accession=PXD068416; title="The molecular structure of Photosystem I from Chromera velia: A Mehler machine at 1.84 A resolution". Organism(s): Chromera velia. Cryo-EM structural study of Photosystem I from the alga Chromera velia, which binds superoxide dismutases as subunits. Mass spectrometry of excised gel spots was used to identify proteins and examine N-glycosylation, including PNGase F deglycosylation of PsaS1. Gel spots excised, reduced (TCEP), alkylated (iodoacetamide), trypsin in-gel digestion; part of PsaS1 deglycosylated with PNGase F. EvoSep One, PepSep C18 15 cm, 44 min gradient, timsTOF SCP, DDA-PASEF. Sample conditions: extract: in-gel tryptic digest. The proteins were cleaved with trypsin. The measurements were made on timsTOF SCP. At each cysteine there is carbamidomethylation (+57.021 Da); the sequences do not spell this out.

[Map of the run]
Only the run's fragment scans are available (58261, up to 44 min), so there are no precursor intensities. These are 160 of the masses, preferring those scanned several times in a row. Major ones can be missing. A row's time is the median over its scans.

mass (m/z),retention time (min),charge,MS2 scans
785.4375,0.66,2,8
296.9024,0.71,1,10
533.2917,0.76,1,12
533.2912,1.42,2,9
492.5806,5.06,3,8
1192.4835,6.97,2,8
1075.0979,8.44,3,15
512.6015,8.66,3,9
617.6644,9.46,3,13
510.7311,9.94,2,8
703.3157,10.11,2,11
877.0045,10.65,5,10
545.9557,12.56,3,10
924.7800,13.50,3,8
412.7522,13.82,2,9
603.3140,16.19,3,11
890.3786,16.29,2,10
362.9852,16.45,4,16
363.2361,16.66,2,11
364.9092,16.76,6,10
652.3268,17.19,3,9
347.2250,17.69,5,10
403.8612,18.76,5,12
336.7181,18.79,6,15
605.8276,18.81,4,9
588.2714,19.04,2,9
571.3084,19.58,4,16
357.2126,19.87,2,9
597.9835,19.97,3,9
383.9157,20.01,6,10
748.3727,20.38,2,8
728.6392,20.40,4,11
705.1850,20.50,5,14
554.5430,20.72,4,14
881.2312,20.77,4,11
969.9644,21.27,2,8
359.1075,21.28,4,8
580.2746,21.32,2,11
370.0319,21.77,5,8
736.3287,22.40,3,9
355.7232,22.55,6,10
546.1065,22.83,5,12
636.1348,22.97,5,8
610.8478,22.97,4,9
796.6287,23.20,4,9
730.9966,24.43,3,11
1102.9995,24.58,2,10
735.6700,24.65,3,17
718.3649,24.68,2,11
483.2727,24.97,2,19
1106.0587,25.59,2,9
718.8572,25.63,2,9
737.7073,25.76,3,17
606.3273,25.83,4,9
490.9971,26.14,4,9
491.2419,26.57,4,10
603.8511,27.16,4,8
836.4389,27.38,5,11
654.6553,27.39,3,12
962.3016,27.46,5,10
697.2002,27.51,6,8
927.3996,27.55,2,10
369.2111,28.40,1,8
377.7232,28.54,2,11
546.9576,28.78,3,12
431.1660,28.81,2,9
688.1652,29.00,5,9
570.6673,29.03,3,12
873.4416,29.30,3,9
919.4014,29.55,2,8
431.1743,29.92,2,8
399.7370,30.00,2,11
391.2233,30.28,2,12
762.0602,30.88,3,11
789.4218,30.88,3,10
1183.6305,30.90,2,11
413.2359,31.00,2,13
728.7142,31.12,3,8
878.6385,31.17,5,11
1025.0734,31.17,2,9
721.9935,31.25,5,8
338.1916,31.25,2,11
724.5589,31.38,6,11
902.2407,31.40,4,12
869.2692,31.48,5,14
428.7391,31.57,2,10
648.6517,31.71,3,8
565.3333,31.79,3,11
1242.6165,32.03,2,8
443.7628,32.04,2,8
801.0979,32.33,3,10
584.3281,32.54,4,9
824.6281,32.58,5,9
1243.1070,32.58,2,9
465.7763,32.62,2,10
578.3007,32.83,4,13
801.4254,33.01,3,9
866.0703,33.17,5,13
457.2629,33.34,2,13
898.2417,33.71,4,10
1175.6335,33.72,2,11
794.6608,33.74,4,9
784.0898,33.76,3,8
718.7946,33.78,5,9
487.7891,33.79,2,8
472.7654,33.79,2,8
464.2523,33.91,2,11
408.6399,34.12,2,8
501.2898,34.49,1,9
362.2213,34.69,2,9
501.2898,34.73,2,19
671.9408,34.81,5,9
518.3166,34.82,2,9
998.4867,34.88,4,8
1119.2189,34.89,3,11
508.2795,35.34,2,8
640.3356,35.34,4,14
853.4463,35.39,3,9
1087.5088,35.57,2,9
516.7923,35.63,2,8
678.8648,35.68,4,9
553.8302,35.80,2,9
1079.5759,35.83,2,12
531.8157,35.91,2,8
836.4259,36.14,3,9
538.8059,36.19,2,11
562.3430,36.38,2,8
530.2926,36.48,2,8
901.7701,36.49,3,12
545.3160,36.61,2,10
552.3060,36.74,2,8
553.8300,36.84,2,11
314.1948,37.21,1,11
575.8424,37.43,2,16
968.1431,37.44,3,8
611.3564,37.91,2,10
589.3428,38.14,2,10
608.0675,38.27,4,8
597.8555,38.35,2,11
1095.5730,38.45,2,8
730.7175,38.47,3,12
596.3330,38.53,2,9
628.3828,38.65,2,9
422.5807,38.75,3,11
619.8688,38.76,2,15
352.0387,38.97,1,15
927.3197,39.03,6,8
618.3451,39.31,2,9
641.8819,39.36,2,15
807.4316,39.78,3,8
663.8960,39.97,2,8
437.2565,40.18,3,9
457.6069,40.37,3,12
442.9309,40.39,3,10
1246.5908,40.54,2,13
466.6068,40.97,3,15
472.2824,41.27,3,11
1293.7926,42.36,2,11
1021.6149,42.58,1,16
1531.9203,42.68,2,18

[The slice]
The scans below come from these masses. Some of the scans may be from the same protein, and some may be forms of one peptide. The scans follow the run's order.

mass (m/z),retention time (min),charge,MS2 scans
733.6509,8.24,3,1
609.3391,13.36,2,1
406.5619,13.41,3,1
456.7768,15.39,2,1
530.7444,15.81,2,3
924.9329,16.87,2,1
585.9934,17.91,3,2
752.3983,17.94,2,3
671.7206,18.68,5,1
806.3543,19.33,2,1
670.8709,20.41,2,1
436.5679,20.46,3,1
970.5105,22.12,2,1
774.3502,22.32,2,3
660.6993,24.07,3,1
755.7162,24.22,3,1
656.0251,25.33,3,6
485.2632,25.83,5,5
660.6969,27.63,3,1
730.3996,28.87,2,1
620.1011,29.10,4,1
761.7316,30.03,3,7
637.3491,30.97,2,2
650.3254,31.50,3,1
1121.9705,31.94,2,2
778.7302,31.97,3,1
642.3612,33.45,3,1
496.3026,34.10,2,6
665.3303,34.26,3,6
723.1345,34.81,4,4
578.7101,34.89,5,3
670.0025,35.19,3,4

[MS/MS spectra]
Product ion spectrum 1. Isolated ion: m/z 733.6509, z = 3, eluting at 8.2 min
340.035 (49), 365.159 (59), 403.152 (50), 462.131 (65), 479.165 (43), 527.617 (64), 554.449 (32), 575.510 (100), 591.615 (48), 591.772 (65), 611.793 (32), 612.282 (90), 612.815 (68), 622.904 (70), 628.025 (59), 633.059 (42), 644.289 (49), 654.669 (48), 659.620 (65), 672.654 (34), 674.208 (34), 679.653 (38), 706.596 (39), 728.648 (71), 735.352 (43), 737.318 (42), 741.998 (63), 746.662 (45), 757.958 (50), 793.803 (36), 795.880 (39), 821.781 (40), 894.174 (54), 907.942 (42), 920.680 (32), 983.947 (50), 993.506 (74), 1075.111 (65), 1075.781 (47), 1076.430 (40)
Proposed sequence: unknown

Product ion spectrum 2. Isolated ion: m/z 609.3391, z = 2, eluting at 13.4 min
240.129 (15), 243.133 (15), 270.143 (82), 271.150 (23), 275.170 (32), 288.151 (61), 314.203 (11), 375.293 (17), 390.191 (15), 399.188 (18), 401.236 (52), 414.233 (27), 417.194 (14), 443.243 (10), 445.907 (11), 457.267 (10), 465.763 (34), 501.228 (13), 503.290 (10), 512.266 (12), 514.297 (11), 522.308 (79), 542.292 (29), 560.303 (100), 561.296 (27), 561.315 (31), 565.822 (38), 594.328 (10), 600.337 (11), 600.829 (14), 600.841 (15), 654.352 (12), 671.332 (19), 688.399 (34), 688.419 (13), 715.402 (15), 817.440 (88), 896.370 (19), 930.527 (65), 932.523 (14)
Proposed sequence: SSLLEKGLDGAK, probability 99%
Fragment annotation: int LE 243.133 | b3-H2O 270.143 | y3 275.170 | b3 288.151 | y4 390.191 | b4 401.236 | int KGLD 414.233 | y9++ 465.763 | y5 503.290 | b5-H2O 512.266 | y10++ 522.308 | y6-H2O 542.292 | y6 560.303 | y11++ 565.822 | precursor-H2O++ 600.337 | precursor-NH3++ 600.829 | precursor-H2O++ 13C 600.841 | y7 688.399 | b7 715.402 | y8 817.440 | y9 930.527

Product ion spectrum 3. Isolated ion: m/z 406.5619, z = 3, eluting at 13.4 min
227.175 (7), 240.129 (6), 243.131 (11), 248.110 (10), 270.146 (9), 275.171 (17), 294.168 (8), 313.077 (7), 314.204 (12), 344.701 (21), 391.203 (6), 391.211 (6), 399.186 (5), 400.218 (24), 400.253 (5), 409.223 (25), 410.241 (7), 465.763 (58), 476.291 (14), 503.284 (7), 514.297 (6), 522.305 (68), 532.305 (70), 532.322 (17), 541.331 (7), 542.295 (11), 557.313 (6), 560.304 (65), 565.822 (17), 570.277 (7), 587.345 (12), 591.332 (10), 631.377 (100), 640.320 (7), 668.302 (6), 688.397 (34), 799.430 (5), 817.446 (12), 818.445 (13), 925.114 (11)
Same neutral mass as scan 2, at another charge and at about the same time. The peaks in common include that scan's y3, y5, y6, y7, y8, y9++, y10++ and y11++.
Proposed sequence: SSLLEKGLDGAK, probability 99%
Fragment annotation: int LL 227.175 | int LE 243.131 | b3-H2O 270.146 | y3 275.171 | int SLL 314.204 | y7++ 344.701 | y8-H2O++ 400.218 | y8++ 409.223 | y9++ 465.763 | y5 503.284 | y10++ 522.305 | y6-H2O 542.295 | y11-NH3++ 557.313 | y6 560.304 | y11++ 565.822 | y7 688.397 | y8-H2O 799.430 | y8 817.446

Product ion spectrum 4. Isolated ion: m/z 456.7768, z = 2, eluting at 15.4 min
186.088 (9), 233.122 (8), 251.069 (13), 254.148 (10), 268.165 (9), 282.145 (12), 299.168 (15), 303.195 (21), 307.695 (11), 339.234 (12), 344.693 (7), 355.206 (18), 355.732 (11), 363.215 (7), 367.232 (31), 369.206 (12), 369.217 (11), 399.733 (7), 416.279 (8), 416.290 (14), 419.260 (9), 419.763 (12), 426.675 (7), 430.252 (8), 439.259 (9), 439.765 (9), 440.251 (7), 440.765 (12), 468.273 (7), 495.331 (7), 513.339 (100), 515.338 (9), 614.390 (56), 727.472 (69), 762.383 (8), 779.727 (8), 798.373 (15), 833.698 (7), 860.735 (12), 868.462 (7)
Proposed sequence: GQLTPLGVK, probability 65%
Fragment annotation: b2 186.088 | int PLG 268.165 | b3-NH3 282.145 | b3 299.168 | y6++ 307.695 | y7-NH3++ 355.732 | int PLGV 367.232 | int TPLG 369.217 | y4 416.290 | y8-H2O++ 419.260 | y8-NH3++ 419.763 | int QLTP 440.251 | y5 513.339 | y6 614.390 | y7 727.472

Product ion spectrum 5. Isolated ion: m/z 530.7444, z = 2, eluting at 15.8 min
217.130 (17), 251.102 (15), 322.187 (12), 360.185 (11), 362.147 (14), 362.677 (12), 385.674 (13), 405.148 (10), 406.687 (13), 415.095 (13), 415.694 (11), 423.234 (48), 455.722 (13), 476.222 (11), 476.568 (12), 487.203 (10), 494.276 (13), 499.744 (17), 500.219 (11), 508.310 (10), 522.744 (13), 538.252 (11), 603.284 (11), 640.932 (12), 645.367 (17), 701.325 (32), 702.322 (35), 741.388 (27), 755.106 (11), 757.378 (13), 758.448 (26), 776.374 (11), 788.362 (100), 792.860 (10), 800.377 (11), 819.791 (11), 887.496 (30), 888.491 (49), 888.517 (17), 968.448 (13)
Proposed sequence: DGVSYDTFR at M+1, probability 99%
Fragment annotation: y2 322.187 | y6-H2O++ 385.674 | y3 423.234 | y5 701.325 | y5 13C 702.322 | y6 788.362

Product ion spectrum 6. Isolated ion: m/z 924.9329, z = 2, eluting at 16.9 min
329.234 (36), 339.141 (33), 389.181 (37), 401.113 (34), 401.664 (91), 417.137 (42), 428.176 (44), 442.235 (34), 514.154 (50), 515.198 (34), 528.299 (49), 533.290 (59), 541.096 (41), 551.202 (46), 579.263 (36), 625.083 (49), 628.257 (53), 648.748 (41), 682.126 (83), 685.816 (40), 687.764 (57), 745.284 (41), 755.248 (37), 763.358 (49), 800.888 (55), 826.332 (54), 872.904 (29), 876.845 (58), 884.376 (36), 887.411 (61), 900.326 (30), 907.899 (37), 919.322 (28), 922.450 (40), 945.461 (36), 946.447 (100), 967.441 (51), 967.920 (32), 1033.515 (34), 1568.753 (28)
Proposed sequence: no peptide assigned

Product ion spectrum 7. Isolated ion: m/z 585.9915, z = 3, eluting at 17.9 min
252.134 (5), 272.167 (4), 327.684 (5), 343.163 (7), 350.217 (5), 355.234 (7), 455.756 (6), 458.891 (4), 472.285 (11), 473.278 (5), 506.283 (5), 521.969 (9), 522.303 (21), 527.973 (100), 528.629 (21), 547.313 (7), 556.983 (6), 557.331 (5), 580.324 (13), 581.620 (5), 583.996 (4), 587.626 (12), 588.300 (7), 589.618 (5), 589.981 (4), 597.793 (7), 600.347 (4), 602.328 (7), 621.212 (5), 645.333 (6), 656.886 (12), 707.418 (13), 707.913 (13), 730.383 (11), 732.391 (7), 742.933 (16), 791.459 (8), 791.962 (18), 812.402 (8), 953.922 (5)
Proposed sequence: SSPATLNSRVATVSLPR, probability 90%
Fragment annotation: y2 272.167 | b4 343.163 | y4 472.285 | y15+++ 527.973 | y16+++ 556.983 | precursor-NH3+++ 580.324 | y11++ 600.347 | y12++ 656.886 | y13++ 707.418 | y13++ 13C 707.913 | y14++ 742.933 | y15++ 791.459

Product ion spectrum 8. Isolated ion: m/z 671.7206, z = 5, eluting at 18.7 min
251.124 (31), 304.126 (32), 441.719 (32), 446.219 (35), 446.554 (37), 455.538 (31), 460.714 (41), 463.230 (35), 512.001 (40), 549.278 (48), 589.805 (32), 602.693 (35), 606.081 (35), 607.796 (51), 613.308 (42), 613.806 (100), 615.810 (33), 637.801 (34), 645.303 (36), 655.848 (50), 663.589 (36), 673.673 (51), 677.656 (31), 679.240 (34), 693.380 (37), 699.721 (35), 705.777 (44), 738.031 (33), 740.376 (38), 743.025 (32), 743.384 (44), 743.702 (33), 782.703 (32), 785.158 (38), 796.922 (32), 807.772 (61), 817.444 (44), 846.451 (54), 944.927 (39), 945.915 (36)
Proposed sequence: SRTEAESWYQTKYEELQQTAGRHGDDLR, probability 60%
Fragment annotation: y8++ 463.230 | y10++ 549.278 | y11++ 613.308 | b15++ 944.927

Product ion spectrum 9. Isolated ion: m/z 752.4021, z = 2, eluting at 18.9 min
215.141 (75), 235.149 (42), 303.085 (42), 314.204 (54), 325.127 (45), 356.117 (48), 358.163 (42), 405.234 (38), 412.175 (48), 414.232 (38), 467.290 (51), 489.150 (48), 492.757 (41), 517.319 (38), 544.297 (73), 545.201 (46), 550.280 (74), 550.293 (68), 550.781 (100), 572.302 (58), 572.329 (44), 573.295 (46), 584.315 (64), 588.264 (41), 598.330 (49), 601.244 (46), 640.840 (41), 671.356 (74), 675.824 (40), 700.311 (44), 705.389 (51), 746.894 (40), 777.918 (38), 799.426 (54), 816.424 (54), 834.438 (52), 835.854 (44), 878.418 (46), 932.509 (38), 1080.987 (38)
Proposed sequence: no peptide assigned

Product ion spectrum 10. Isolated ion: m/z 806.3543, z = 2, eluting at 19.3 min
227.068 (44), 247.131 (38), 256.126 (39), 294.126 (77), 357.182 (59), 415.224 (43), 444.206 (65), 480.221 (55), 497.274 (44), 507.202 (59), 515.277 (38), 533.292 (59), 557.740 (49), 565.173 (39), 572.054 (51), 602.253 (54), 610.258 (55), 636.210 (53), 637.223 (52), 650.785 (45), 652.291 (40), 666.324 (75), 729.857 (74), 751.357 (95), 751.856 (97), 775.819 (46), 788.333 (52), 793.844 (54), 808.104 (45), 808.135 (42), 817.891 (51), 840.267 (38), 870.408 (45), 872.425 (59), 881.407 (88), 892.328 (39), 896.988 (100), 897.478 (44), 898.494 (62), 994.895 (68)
Proposed sequence: MSGECAPNVSVSVSTS, probability 80%
Fragment annotation: y3 294.126 | y5 480.221 | b5 565.173 | b6 636.210 | y7 666.324

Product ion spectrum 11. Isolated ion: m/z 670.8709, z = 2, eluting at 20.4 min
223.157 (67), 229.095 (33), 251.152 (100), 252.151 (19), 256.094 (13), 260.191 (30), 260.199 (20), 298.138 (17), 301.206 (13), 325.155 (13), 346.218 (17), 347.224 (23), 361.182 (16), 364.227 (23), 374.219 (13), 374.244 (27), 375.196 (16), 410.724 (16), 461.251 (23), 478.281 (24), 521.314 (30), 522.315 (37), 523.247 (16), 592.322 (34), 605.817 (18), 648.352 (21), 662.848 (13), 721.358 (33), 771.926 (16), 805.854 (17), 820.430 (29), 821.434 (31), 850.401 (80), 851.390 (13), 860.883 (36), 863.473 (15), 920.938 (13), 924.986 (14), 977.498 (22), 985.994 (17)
Proposed sequence: HLINNEVFNLK, probability 99%
Fragment annotation: a2 223.157 | int NN 229.095 | b2 251.152 | y2 260.199 | b3-H2O 346.218 | b6++ 361.182 | b3 364.227 | y3 374.244 | b7++ 410.724 | b4-NH3 461.251 | b4 478.281 | y4 521.314 | b5 592.322 | b6 721.358 | b7 820.430 | y7 863.473 | y8 977.498

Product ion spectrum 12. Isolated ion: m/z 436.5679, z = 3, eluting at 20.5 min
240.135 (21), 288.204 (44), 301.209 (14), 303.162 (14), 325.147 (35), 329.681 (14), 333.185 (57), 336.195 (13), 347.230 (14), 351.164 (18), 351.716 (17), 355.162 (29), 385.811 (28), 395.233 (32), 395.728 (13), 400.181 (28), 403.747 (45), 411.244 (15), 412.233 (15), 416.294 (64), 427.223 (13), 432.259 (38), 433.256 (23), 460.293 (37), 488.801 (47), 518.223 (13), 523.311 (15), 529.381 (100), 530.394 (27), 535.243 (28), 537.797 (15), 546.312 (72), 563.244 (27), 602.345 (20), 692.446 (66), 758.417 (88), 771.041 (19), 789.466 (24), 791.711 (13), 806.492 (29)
Proposed sequence: no peptide assigned

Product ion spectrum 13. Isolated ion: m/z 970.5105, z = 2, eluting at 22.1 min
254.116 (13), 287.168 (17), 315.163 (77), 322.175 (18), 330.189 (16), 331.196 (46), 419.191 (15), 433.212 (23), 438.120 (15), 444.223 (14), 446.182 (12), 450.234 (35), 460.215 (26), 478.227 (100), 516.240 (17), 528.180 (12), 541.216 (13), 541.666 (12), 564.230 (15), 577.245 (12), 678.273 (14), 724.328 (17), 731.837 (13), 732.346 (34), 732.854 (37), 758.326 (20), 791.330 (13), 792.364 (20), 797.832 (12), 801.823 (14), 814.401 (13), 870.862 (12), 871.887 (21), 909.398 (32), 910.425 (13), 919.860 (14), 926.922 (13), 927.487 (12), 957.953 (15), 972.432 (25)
Proposed sequence: no confident match

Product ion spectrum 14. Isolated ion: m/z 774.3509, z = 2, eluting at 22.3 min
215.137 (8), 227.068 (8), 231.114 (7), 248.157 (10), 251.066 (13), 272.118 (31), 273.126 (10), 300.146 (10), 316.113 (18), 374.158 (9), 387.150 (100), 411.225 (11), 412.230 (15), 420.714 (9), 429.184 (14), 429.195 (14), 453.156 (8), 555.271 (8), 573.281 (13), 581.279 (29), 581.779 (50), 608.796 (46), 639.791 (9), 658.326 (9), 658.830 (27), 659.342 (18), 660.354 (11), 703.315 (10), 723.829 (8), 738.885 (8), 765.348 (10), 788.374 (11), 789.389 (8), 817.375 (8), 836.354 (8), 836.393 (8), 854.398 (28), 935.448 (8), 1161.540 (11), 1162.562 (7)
Proposed sequence: AAEDPEFETFYTK, probability 99%
Fragment annotation: y2 248.157 | int AED 316.113 | b4 387.150 | y3 411.225 | y9++ 581.279 | y5 659.342 | y11++ 703.315 | precursor-H2O++ 765.348 | y6 788.374 | y7 935.448 | y9 1161.540

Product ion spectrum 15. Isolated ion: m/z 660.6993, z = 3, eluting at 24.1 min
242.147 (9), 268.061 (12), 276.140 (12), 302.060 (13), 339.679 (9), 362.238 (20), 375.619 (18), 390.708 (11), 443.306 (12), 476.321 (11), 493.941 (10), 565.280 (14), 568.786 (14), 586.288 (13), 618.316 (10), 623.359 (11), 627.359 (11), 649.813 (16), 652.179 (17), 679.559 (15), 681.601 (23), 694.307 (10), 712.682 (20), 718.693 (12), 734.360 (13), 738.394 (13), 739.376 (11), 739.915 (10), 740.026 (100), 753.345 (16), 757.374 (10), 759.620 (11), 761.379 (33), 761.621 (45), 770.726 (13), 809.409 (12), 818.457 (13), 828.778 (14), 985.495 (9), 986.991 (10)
Proposed sequence: unidentified

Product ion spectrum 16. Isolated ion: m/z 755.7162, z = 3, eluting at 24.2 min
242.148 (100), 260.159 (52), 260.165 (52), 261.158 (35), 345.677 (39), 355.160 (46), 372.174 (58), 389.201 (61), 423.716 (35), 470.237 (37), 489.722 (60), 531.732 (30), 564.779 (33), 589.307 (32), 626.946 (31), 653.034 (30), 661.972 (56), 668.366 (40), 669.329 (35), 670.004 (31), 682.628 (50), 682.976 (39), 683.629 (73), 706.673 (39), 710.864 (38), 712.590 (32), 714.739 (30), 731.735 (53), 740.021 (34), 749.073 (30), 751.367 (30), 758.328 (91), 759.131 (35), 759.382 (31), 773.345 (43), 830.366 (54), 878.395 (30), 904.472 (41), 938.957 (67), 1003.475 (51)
Proposed sequence: unassigned

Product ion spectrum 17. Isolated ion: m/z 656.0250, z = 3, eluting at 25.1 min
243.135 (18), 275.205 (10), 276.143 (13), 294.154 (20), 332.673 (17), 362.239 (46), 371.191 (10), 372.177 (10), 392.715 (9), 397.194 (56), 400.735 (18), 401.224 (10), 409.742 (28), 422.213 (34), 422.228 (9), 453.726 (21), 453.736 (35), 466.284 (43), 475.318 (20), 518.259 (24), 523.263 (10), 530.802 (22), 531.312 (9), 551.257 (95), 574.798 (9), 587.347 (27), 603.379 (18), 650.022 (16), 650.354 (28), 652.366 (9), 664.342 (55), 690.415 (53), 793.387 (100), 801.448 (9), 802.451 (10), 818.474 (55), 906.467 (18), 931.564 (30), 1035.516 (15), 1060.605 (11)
Proposed sequence: HGVQELEIELQSQLSKK, probability 99%
Fragment annotation: int EL 243.135 | y2 275.205 | b3-H2O 276.143 | b3 294.154 | b6++ 332.673 | y3 362.239 | int QEL 371.191 | int ELE 372.177 | b7++ 397.194 | y7-H2O++ 400.735 | y7-NH3++ 401.224 | y7++ 409.742 | b4 422.213 | b8++ 453.736 | y8++ 466.284 | y4 475.318 | b9++ 518.259 | a5 523.263 | y9++ 530.802 | b5 551.257 | b10++ 574.798 | y10++ 587.347 | y5 603.379 | precursor-H2O+++ 650.022 | precursor-NH3+++ 650.354 | b6 664.342 | y6 690.415 | b7 793.387 | y7-NH3 801.448 | y7 818.474 | b8 906.467 | y8 931.564 | b9 1035.516 | y9 1060.605

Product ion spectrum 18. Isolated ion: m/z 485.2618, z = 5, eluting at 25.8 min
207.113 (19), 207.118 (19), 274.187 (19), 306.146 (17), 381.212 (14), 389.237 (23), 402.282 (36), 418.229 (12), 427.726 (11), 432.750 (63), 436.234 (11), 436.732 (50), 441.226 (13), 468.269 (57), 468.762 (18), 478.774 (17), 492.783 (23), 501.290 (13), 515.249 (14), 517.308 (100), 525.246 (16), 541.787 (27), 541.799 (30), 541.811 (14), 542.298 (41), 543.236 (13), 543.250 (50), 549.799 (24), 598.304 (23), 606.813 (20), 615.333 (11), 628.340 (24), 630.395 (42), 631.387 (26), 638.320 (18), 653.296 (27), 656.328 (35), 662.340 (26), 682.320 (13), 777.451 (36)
Proposed sequence: EREQIKSLNNQFASFIDKVR, probability 99%
Fragment annotation: y2 274.187 | int FAS 306.146 | y6++ 389.237 | y3 402.282 | b7-NH3++ 427.726 | y7++ 432.750 | b7++ 436.234 | y8++ 468.269 | b8++ 492.783 | y4 517.308 | b4-H2O 525.246 | y9++ 541.799 | b4 543.250 | b9++ 549.799 | b15+++ 598.304 | b10++ 606.813 | a5 628.340 | y5 630.395 | b5-H2O 638.320 | b5 656.328 | b11-NH3++ 662.340 | y6 777.451

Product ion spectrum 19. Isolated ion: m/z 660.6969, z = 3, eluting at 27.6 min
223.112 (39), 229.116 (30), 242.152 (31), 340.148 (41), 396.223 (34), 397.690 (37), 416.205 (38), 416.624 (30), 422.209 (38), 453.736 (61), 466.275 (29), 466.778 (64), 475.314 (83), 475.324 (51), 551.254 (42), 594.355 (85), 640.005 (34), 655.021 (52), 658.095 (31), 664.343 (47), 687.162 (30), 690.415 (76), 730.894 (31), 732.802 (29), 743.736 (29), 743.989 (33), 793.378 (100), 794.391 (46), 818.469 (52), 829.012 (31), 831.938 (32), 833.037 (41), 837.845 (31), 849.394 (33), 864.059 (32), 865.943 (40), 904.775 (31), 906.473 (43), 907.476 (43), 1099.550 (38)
Against scan 17, this peptide measures about 14.02 Da heavier. Shared peaks include that scan's b6, b7, b8, b8++, y4, y6, y7 and y8++. Moved by the same mass, divided by the ion's charge: scan 17's y10++ to 594.355.
Proposed sequence: HGVQELEIE(+14.02)LQSQLSKK, probability 90%
Fragment annotation: b4 422.209 | b8++ 453.736 | y8++ 466.275 | y4 475.324 | b5 551.254 | y10++ 594.355 | precursor-NH3+++ 655.021 | b6 664.343 | y6 690.415 | b7 793.378 | y7 818.469 | b8 906.473 | b8 13C 907.476

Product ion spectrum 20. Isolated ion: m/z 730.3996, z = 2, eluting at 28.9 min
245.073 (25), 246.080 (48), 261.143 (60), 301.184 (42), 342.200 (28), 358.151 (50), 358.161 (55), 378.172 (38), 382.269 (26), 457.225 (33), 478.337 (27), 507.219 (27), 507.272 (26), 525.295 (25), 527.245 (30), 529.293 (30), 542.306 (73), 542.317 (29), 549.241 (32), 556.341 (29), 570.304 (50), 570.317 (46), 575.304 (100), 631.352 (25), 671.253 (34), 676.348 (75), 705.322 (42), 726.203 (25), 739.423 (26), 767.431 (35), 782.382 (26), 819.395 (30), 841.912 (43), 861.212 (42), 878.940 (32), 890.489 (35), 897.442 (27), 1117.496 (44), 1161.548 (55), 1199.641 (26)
Proposed sequence: VLDELTLTKADLE, probability 75%
Fragment annotation: y2 261.143 | int TKA 301.184 | y3-H2O 358.161 | b4 457.225 | a5 542.317 | b5 570.317 | y5 575.304 | y6 676.348 | y8 890.489 | b11 1199.641

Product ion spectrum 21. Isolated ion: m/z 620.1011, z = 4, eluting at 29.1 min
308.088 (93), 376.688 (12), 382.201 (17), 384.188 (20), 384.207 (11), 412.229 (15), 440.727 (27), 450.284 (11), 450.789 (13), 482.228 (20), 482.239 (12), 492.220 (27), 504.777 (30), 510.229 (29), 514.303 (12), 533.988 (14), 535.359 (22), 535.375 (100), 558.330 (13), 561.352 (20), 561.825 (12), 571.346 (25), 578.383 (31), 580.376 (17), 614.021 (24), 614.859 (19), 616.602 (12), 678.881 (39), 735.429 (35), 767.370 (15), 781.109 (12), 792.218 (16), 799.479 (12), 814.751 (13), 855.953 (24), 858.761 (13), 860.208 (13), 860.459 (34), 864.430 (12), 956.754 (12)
Proposed sequence: HGDSLKEIKIEISELNRVIQR, probability 90%
Fragment annotation: b7++ 384.188 | b8++ 440.727 | a5 482.239 | b5-H2O 492.220 | b9++ 504.777 | b5 510.229 | y8++ 514.303 | y15+++ 614.021 | y11++ 678.881 | y12++ 735.429 | b7 767.370 | y13++ 799.479

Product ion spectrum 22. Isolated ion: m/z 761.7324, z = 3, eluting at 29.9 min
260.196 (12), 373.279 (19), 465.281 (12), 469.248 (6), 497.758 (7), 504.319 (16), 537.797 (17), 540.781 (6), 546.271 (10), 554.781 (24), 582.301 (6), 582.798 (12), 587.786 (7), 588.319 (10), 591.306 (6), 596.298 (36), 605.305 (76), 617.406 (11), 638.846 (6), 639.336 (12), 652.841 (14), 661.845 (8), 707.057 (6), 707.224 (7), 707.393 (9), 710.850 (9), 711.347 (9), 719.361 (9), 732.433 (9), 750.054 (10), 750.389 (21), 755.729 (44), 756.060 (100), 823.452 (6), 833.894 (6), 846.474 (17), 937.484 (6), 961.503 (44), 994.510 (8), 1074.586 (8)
Proposed sequence: IITHPNFNGNTLDNDIMLIK, probability 99%
Fragment annotation: y2 260.196 | y3 373.279 | b4 465.281 | b8++ 469.248 | b9++ 497.758 | y4 504.319 | y9++ 537.797 | b10-NH3++ 546.271 | b10++ 554.781 | y10++ 588.319 | b11-H2O++ 596.298 | b11++ 605.305 | y5 617.406 | b12-H2O++ 652.841 | b12++ 661.845 | b13-NH3++ 710.850 | b13-NH3++ 13C 711.347 | b13++ 719.361 | y6 732.433 | precursor-H2O+++ 755.729 | precursor-NH3+++ 756.060 | b7 823.452 | b15++ 833.894 | y7 846.474 | b8 937.484 | y8 961.503 | b9 994.510 | y9 1074.586

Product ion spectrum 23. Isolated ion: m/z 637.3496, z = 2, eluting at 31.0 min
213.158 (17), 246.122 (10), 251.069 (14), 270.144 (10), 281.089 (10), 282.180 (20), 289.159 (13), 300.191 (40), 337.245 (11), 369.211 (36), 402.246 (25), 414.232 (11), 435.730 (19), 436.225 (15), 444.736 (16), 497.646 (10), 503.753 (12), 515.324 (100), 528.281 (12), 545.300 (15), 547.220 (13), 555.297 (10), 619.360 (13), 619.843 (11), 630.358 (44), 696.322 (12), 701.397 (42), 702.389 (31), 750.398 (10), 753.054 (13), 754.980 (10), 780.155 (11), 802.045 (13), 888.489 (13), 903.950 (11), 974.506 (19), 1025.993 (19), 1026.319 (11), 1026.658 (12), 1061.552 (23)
Proposed sequence: VISSWADILNR, probability 99%
Fragment annotation: b2 213.158 | b3-H2O 282.180 | y2 289.159 | b3 300.191 | b4-H2O 369.211 | y3 402.246 | y7-NH3++ 435.730 | y4 515.324 | b5-H2O 555.297 | y5 630.358 | y6 701.397 | y8 974.506 | y9 1061.552

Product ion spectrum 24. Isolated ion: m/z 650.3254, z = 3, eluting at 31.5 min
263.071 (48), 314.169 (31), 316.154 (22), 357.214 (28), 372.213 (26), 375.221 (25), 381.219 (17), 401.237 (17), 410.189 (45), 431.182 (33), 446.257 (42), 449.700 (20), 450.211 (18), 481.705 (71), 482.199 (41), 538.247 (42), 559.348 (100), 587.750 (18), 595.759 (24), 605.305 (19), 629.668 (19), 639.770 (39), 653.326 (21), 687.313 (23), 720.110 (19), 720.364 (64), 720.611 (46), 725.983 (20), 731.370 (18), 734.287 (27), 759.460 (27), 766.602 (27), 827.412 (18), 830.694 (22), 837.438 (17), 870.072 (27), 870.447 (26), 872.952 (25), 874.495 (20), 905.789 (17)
Proposed sequence: M(+15.99)DNSRNLDLDSIIAEVK, probability 99%
Fragment annotation: b2 263.071 | y3-H2O 357.214 | y3 375.221 | y4 446.257 | b8++ 481.705 | b9++ 538.247 | y5 559.348 | b10++ 595.759 | b12-NH3++ 687.313 | b6 734.287 | y7 759.460 | y8 874.495

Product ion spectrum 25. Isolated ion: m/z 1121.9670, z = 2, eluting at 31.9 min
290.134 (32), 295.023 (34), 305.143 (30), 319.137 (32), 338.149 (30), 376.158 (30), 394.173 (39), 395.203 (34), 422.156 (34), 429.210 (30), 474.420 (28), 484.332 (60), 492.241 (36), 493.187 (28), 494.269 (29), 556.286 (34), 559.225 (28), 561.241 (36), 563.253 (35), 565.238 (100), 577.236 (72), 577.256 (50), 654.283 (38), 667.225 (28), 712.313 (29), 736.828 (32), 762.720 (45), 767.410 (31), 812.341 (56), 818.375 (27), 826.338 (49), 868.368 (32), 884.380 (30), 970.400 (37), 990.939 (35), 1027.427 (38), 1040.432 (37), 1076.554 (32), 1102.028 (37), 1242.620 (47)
Proposed sequence: GGGFGGGSSFGGGSGFSGGGFGGGGFGGG, probability 90%
Fragment annotation: b4 319.137 | b5 376.158 | y5 394.173 | b8-H2O 559.225 | y8 565.238 | b8 577.236 | y9 712.313 | y11 826.338 | b11 868.368 | y13 970.400

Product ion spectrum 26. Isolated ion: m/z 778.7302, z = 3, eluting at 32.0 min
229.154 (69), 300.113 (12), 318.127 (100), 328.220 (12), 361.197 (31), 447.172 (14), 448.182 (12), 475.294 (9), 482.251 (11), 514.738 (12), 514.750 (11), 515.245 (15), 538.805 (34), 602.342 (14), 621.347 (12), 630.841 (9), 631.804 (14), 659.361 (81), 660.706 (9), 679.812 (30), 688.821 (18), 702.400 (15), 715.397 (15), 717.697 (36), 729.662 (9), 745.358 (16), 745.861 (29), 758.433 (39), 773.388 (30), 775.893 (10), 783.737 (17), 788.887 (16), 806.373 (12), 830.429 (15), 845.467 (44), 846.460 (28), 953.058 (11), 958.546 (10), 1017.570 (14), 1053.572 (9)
Proposed sequence: TDTNKPELEFSNLSVGQIWR, probability 90%
Fragment annotation: b3 318.127 | y2 361.197 | b9++ 514.750 | y4 602.342 | b11++ 631.804 | y5 659.361 | b12-H2O++ 679.812 | b12++ 688.821 | b13++ 745.358 | b13++ 13C 745.861 | y6 758.433 | b14++ 788.887 | y14-H2O++ 830.429 | y7 845.467 | y8 958.546

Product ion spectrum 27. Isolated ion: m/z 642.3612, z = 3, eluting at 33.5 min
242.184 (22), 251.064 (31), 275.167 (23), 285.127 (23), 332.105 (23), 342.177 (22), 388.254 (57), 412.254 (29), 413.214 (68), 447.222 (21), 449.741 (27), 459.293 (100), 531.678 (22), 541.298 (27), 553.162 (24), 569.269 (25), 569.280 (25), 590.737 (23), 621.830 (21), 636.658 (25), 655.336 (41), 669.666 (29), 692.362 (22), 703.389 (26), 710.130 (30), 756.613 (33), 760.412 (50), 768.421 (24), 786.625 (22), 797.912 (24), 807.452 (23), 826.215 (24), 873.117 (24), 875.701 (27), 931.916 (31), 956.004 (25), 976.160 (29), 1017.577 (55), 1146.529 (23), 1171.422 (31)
Proposed sequence: NVQALEIELQSQLALKQ, probability 90%
Fragment annotation: y2 275.167 | b3 342.177 | y3 388.254 | int VQAL 412.254 | b4 413.214 | y4 459.293 | b6 655.336 | b7 768.421

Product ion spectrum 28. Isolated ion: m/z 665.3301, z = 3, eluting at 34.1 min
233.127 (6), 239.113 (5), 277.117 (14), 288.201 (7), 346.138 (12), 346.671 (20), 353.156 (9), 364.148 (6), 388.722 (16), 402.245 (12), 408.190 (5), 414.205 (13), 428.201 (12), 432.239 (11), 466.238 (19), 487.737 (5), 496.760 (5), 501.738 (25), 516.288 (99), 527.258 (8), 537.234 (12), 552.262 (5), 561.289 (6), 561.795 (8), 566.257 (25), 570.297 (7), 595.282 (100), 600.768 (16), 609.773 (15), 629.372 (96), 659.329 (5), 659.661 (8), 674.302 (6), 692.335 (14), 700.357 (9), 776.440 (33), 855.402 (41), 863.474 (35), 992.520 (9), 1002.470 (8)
Proposed sequence: THNLEPYFESFINNLR, probability 99%
Fragment annotation: b2 239.113 | int FE 277.117 | y2 288.201 | int FES-H2O 346.138 | b6++ 346.671 | b3 353.156 | int FES 364.148 | y6++ 388.722 | y3 402.245 | int PYF 408.190 | b7++ 428.201 | y7++ 432.239 | b4 466.238 | y8++ 496.760 | b8++ 501.738 | y4 516.288 | int EPYF 537.234 | y9-H2O++ 561.289 | y9-H2O++ 13C 561.795 | b9++ 566.257 | y9++ 570.297 | b5 595.282 | b10-H2O++ 600.768 | b10++ 609.773 | y5 629.372 | precursor-H2O+++ 659.329 | precursor-H2O+++ 13C 659.661 | b11-H2O++ 674.302 | b6 692.335 | y11++ 700.357 | y6 776.440 | b7 855.402 | y7 863.474 | y8 992.520 | b8 1002.470

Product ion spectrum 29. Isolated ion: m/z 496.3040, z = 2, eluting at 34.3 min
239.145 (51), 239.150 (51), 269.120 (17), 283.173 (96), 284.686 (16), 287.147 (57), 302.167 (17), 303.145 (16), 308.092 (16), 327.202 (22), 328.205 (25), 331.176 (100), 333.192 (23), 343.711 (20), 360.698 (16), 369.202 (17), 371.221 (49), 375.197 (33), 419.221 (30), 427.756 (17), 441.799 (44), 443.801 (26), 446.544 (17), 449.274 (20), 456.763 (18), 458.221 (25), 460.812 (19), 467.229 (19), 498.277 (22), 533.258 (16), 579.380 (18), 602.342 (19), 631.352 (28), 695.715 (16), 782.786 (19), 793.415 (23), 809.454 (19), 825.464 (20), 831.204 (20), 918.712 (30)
Proposed sequence: no peptide assigned

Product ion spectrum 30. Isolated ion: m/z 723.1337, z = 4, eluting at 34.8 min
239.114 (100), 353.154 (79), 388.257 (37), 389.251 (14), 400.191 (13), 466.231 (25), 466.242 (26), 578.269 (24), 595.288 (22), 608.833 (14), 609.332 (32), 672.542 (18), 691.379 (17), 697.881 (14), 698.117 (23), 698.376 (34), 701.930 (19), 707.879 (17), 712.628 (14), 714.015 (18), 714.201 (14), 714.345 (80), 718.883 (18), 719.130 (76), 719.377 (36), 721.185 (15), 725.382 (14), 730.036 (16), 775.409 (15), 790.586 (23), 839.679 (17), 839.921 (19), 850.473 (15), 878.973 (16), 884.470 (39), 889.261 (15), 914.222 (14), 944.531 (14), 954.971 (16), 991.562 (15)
Compared with scan 28, this peptide measures about 895.54 Da heavier. The peaks in common include that scan's b2, b3, b4 and b5. Shifted by that mass, divided by the ion's charge: that scan's y8++ to 944.531 (y15++ here).
Proposed sequence: THNLEPYFESFINNLRRRVDQLK, probability 90%
Fragment annotation: b2 239.114 | b3 353.154 | y3 388.257 | b4 466.242 | b5 595.288 | precursor-NH3++++ 718.883 | y21+++ 884.470 | y15++ 944.531

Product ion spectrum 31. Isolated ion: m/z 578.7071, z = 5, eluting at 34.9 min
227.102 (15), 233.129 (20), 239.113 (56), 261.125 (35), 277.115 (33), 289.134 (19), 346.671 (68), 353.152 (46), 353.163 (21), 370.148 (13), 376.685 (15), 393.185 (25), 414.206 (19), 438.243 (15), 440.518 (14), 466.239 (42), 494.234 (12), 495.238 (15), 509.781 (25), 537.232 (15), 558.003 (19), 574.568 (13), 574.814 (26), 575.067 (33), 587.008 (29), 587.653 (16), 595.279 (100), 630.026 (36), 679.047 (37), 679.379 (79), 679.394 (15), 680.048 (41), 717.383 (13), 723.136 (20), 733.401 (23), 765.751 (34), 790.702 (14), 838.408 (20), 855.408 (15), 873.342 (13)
Same neutral mass as scan 30, in a different charge state and at about the same time. Shared peaks include scan 30's b2, b3, b4 and b5.
Proposed sequence: THNLEPYFESFINNLRRRVDQLK, probability 90%
Fragment annotation: int EP 227.102 | int PY-CO 233.129 | b2 239.113 | int PY 261.125 | b6++ 346.671 | b3 353.152 | a4 438.243 | b4 466.239 | int HNLE 494.234 | int EPYF 537.232 | y13+++ 558.003 | y14+++ 587.008 | b5 595.279 | y15+++ 630.026 | y16+++ 679.047 | y16+++ 13C 679.379 | precursor++++ 723.136 | y17+++ 733.401 | y18+++ 765.751 | b7 855.408

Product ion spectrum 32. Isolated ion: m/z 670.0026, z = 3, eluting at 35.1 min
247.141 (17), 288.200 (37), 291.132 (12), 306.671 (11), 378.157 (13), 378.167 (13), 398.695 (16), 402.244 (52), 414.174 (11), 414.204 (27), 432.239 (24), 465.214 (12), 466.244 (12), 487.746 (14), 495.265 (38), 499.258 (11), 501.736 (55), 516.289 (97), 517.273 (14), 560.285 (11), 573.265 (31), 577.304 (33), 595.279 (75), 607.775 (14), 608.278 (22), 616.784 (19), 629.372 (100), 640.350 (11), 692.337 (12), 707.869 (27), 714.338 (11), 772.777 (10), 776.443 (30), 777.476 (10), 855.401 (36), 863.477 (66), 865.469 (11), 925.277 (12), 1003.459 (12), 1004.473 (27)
Compared with scan 28, this peptide measures about 14.02 Da heavier. Shared peaks include scan 28's b8++, y2, y3, y4, y5, y6, y7 and y7++. Shifted by that mass, divided by the ion's charge: scan 28's b9++ to 573.265, b10++ to 616.784, y9++ to 577.304.
Proposed sequence: THNLEPYFE(+14.02)SFINNLR, probability 90%
Fragment annotation: y2 288.200 | int FE(+14.02) 291.132 | y5-NH3++ 306.671 | int FE(+14.02)S 378.167 | y3 402.244 | y7++ 432.239 | b4 466.244 | y8-NH3++ 495.265 | y4-NH3 499.258 | b8++ 501.736 | y4 516.289 | b9++ 573.265 | y9++ 577.304 | b5 595.279 | b10-H2O++ 607.775 | b10-NH3++ 608.278 | b10++ 616.784 | y5 629.372 | b6 692.337 | y6 776.443 | b7 855.401 | y7 863.477

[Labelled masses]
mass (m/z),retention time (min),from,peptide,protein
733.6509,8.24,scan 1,unknown,-
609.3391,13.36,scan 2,SSLLEKGLDGAK,-
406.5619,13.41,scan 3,SSLLEKGLDGAK,-
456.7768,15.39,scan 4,GQLTPLGVK (uncertain),"petA, if the peptide is right"
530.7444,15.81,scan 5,DGVSYDTFR at M+1,psbD
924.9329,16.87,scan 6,unknown,-
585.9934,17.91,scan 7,SSPATLNSRVATVSLPR,"Trypsin (P00761) of Sus scrofa, a contaminant"
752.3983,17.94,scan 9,unknown,-
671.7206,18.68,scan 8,SRTEAESWYQTKYEELQQTAGRHGDDLR (uncertain),-
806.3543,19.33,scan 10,MSGECAPNVSVSVSTS (uncertain),-
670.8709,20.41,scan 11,HLINNEVFNLK,petA
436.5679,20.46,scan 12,unknown,-
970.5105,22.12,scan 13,unknown,-
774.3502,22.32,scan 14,AAEDPEFETFYTK,psbD
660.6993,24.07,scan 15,unknown,-
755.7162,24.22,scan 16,unknown,-
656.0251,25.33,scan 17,HGVQELEIELQSQLSKK,-
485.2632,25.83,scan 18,EREQIKSLNNQFASFIDKVR,-
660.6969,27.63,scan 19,HGVQELEIE(+14.02)LQSQLSKK,-
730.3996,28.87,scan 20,VLDELTLTKADLE (uncertain),-
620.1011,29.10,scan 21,HGDSLKEIKIEISELNRVIQR,-
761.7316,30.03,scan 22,IITHPNFNGNTLDNDIMLIK,"Trypsin (P00761) of Sus scrofa, a contaminant"
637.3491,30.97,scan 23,VISSWADILNR,psbA
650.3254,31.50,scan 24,M(+15.99)DNSRNLDLDSIIAEVK,-
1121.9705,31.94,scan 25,GGGFGGGSSFGGGSGFSGGGFGGGGFGGG,-
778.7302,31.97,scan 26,TDTNKPELEFSNLSVGQIWR,petA
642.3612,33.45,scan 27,NVQALEIELQSQLALKQ,-
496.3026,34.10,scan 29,"probably a PEG-type polymer or detergent, one of a series with steps of C2H4O",-
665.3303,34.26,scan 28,THNLEPYFESFINNLR,-
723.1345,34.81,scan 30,THNLEPYFESFINNLRRRVDQLK,-
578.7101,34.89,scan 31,THNLEPYFESFINNLRRRVDQLK,-
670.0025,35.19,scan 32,THNLEPYFE(+14.02)SFINNLR,-

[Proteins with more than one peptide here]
- Scans 5 and 14: 2 peptides of Photosystem II D2 protein (psbD, D9IXI9, Chromera velia). These scans cover residues 216-224 and 296-308 of its 343 residues.
- Scans 7 and 22: 2 peptides of Trypsin (P00761, Sus scrofa), a common contaminant. These scans cover residues 78-97 and 99-115 of its 231 residues.
- Scans 11 and 26: 2 peptides of Component of cytochrome b6/f complex (petA, D9IXH5, Chromera velia). These scans cover residues 42-52 and 159-178 of its 305 residues. Scan 4 may belong here too.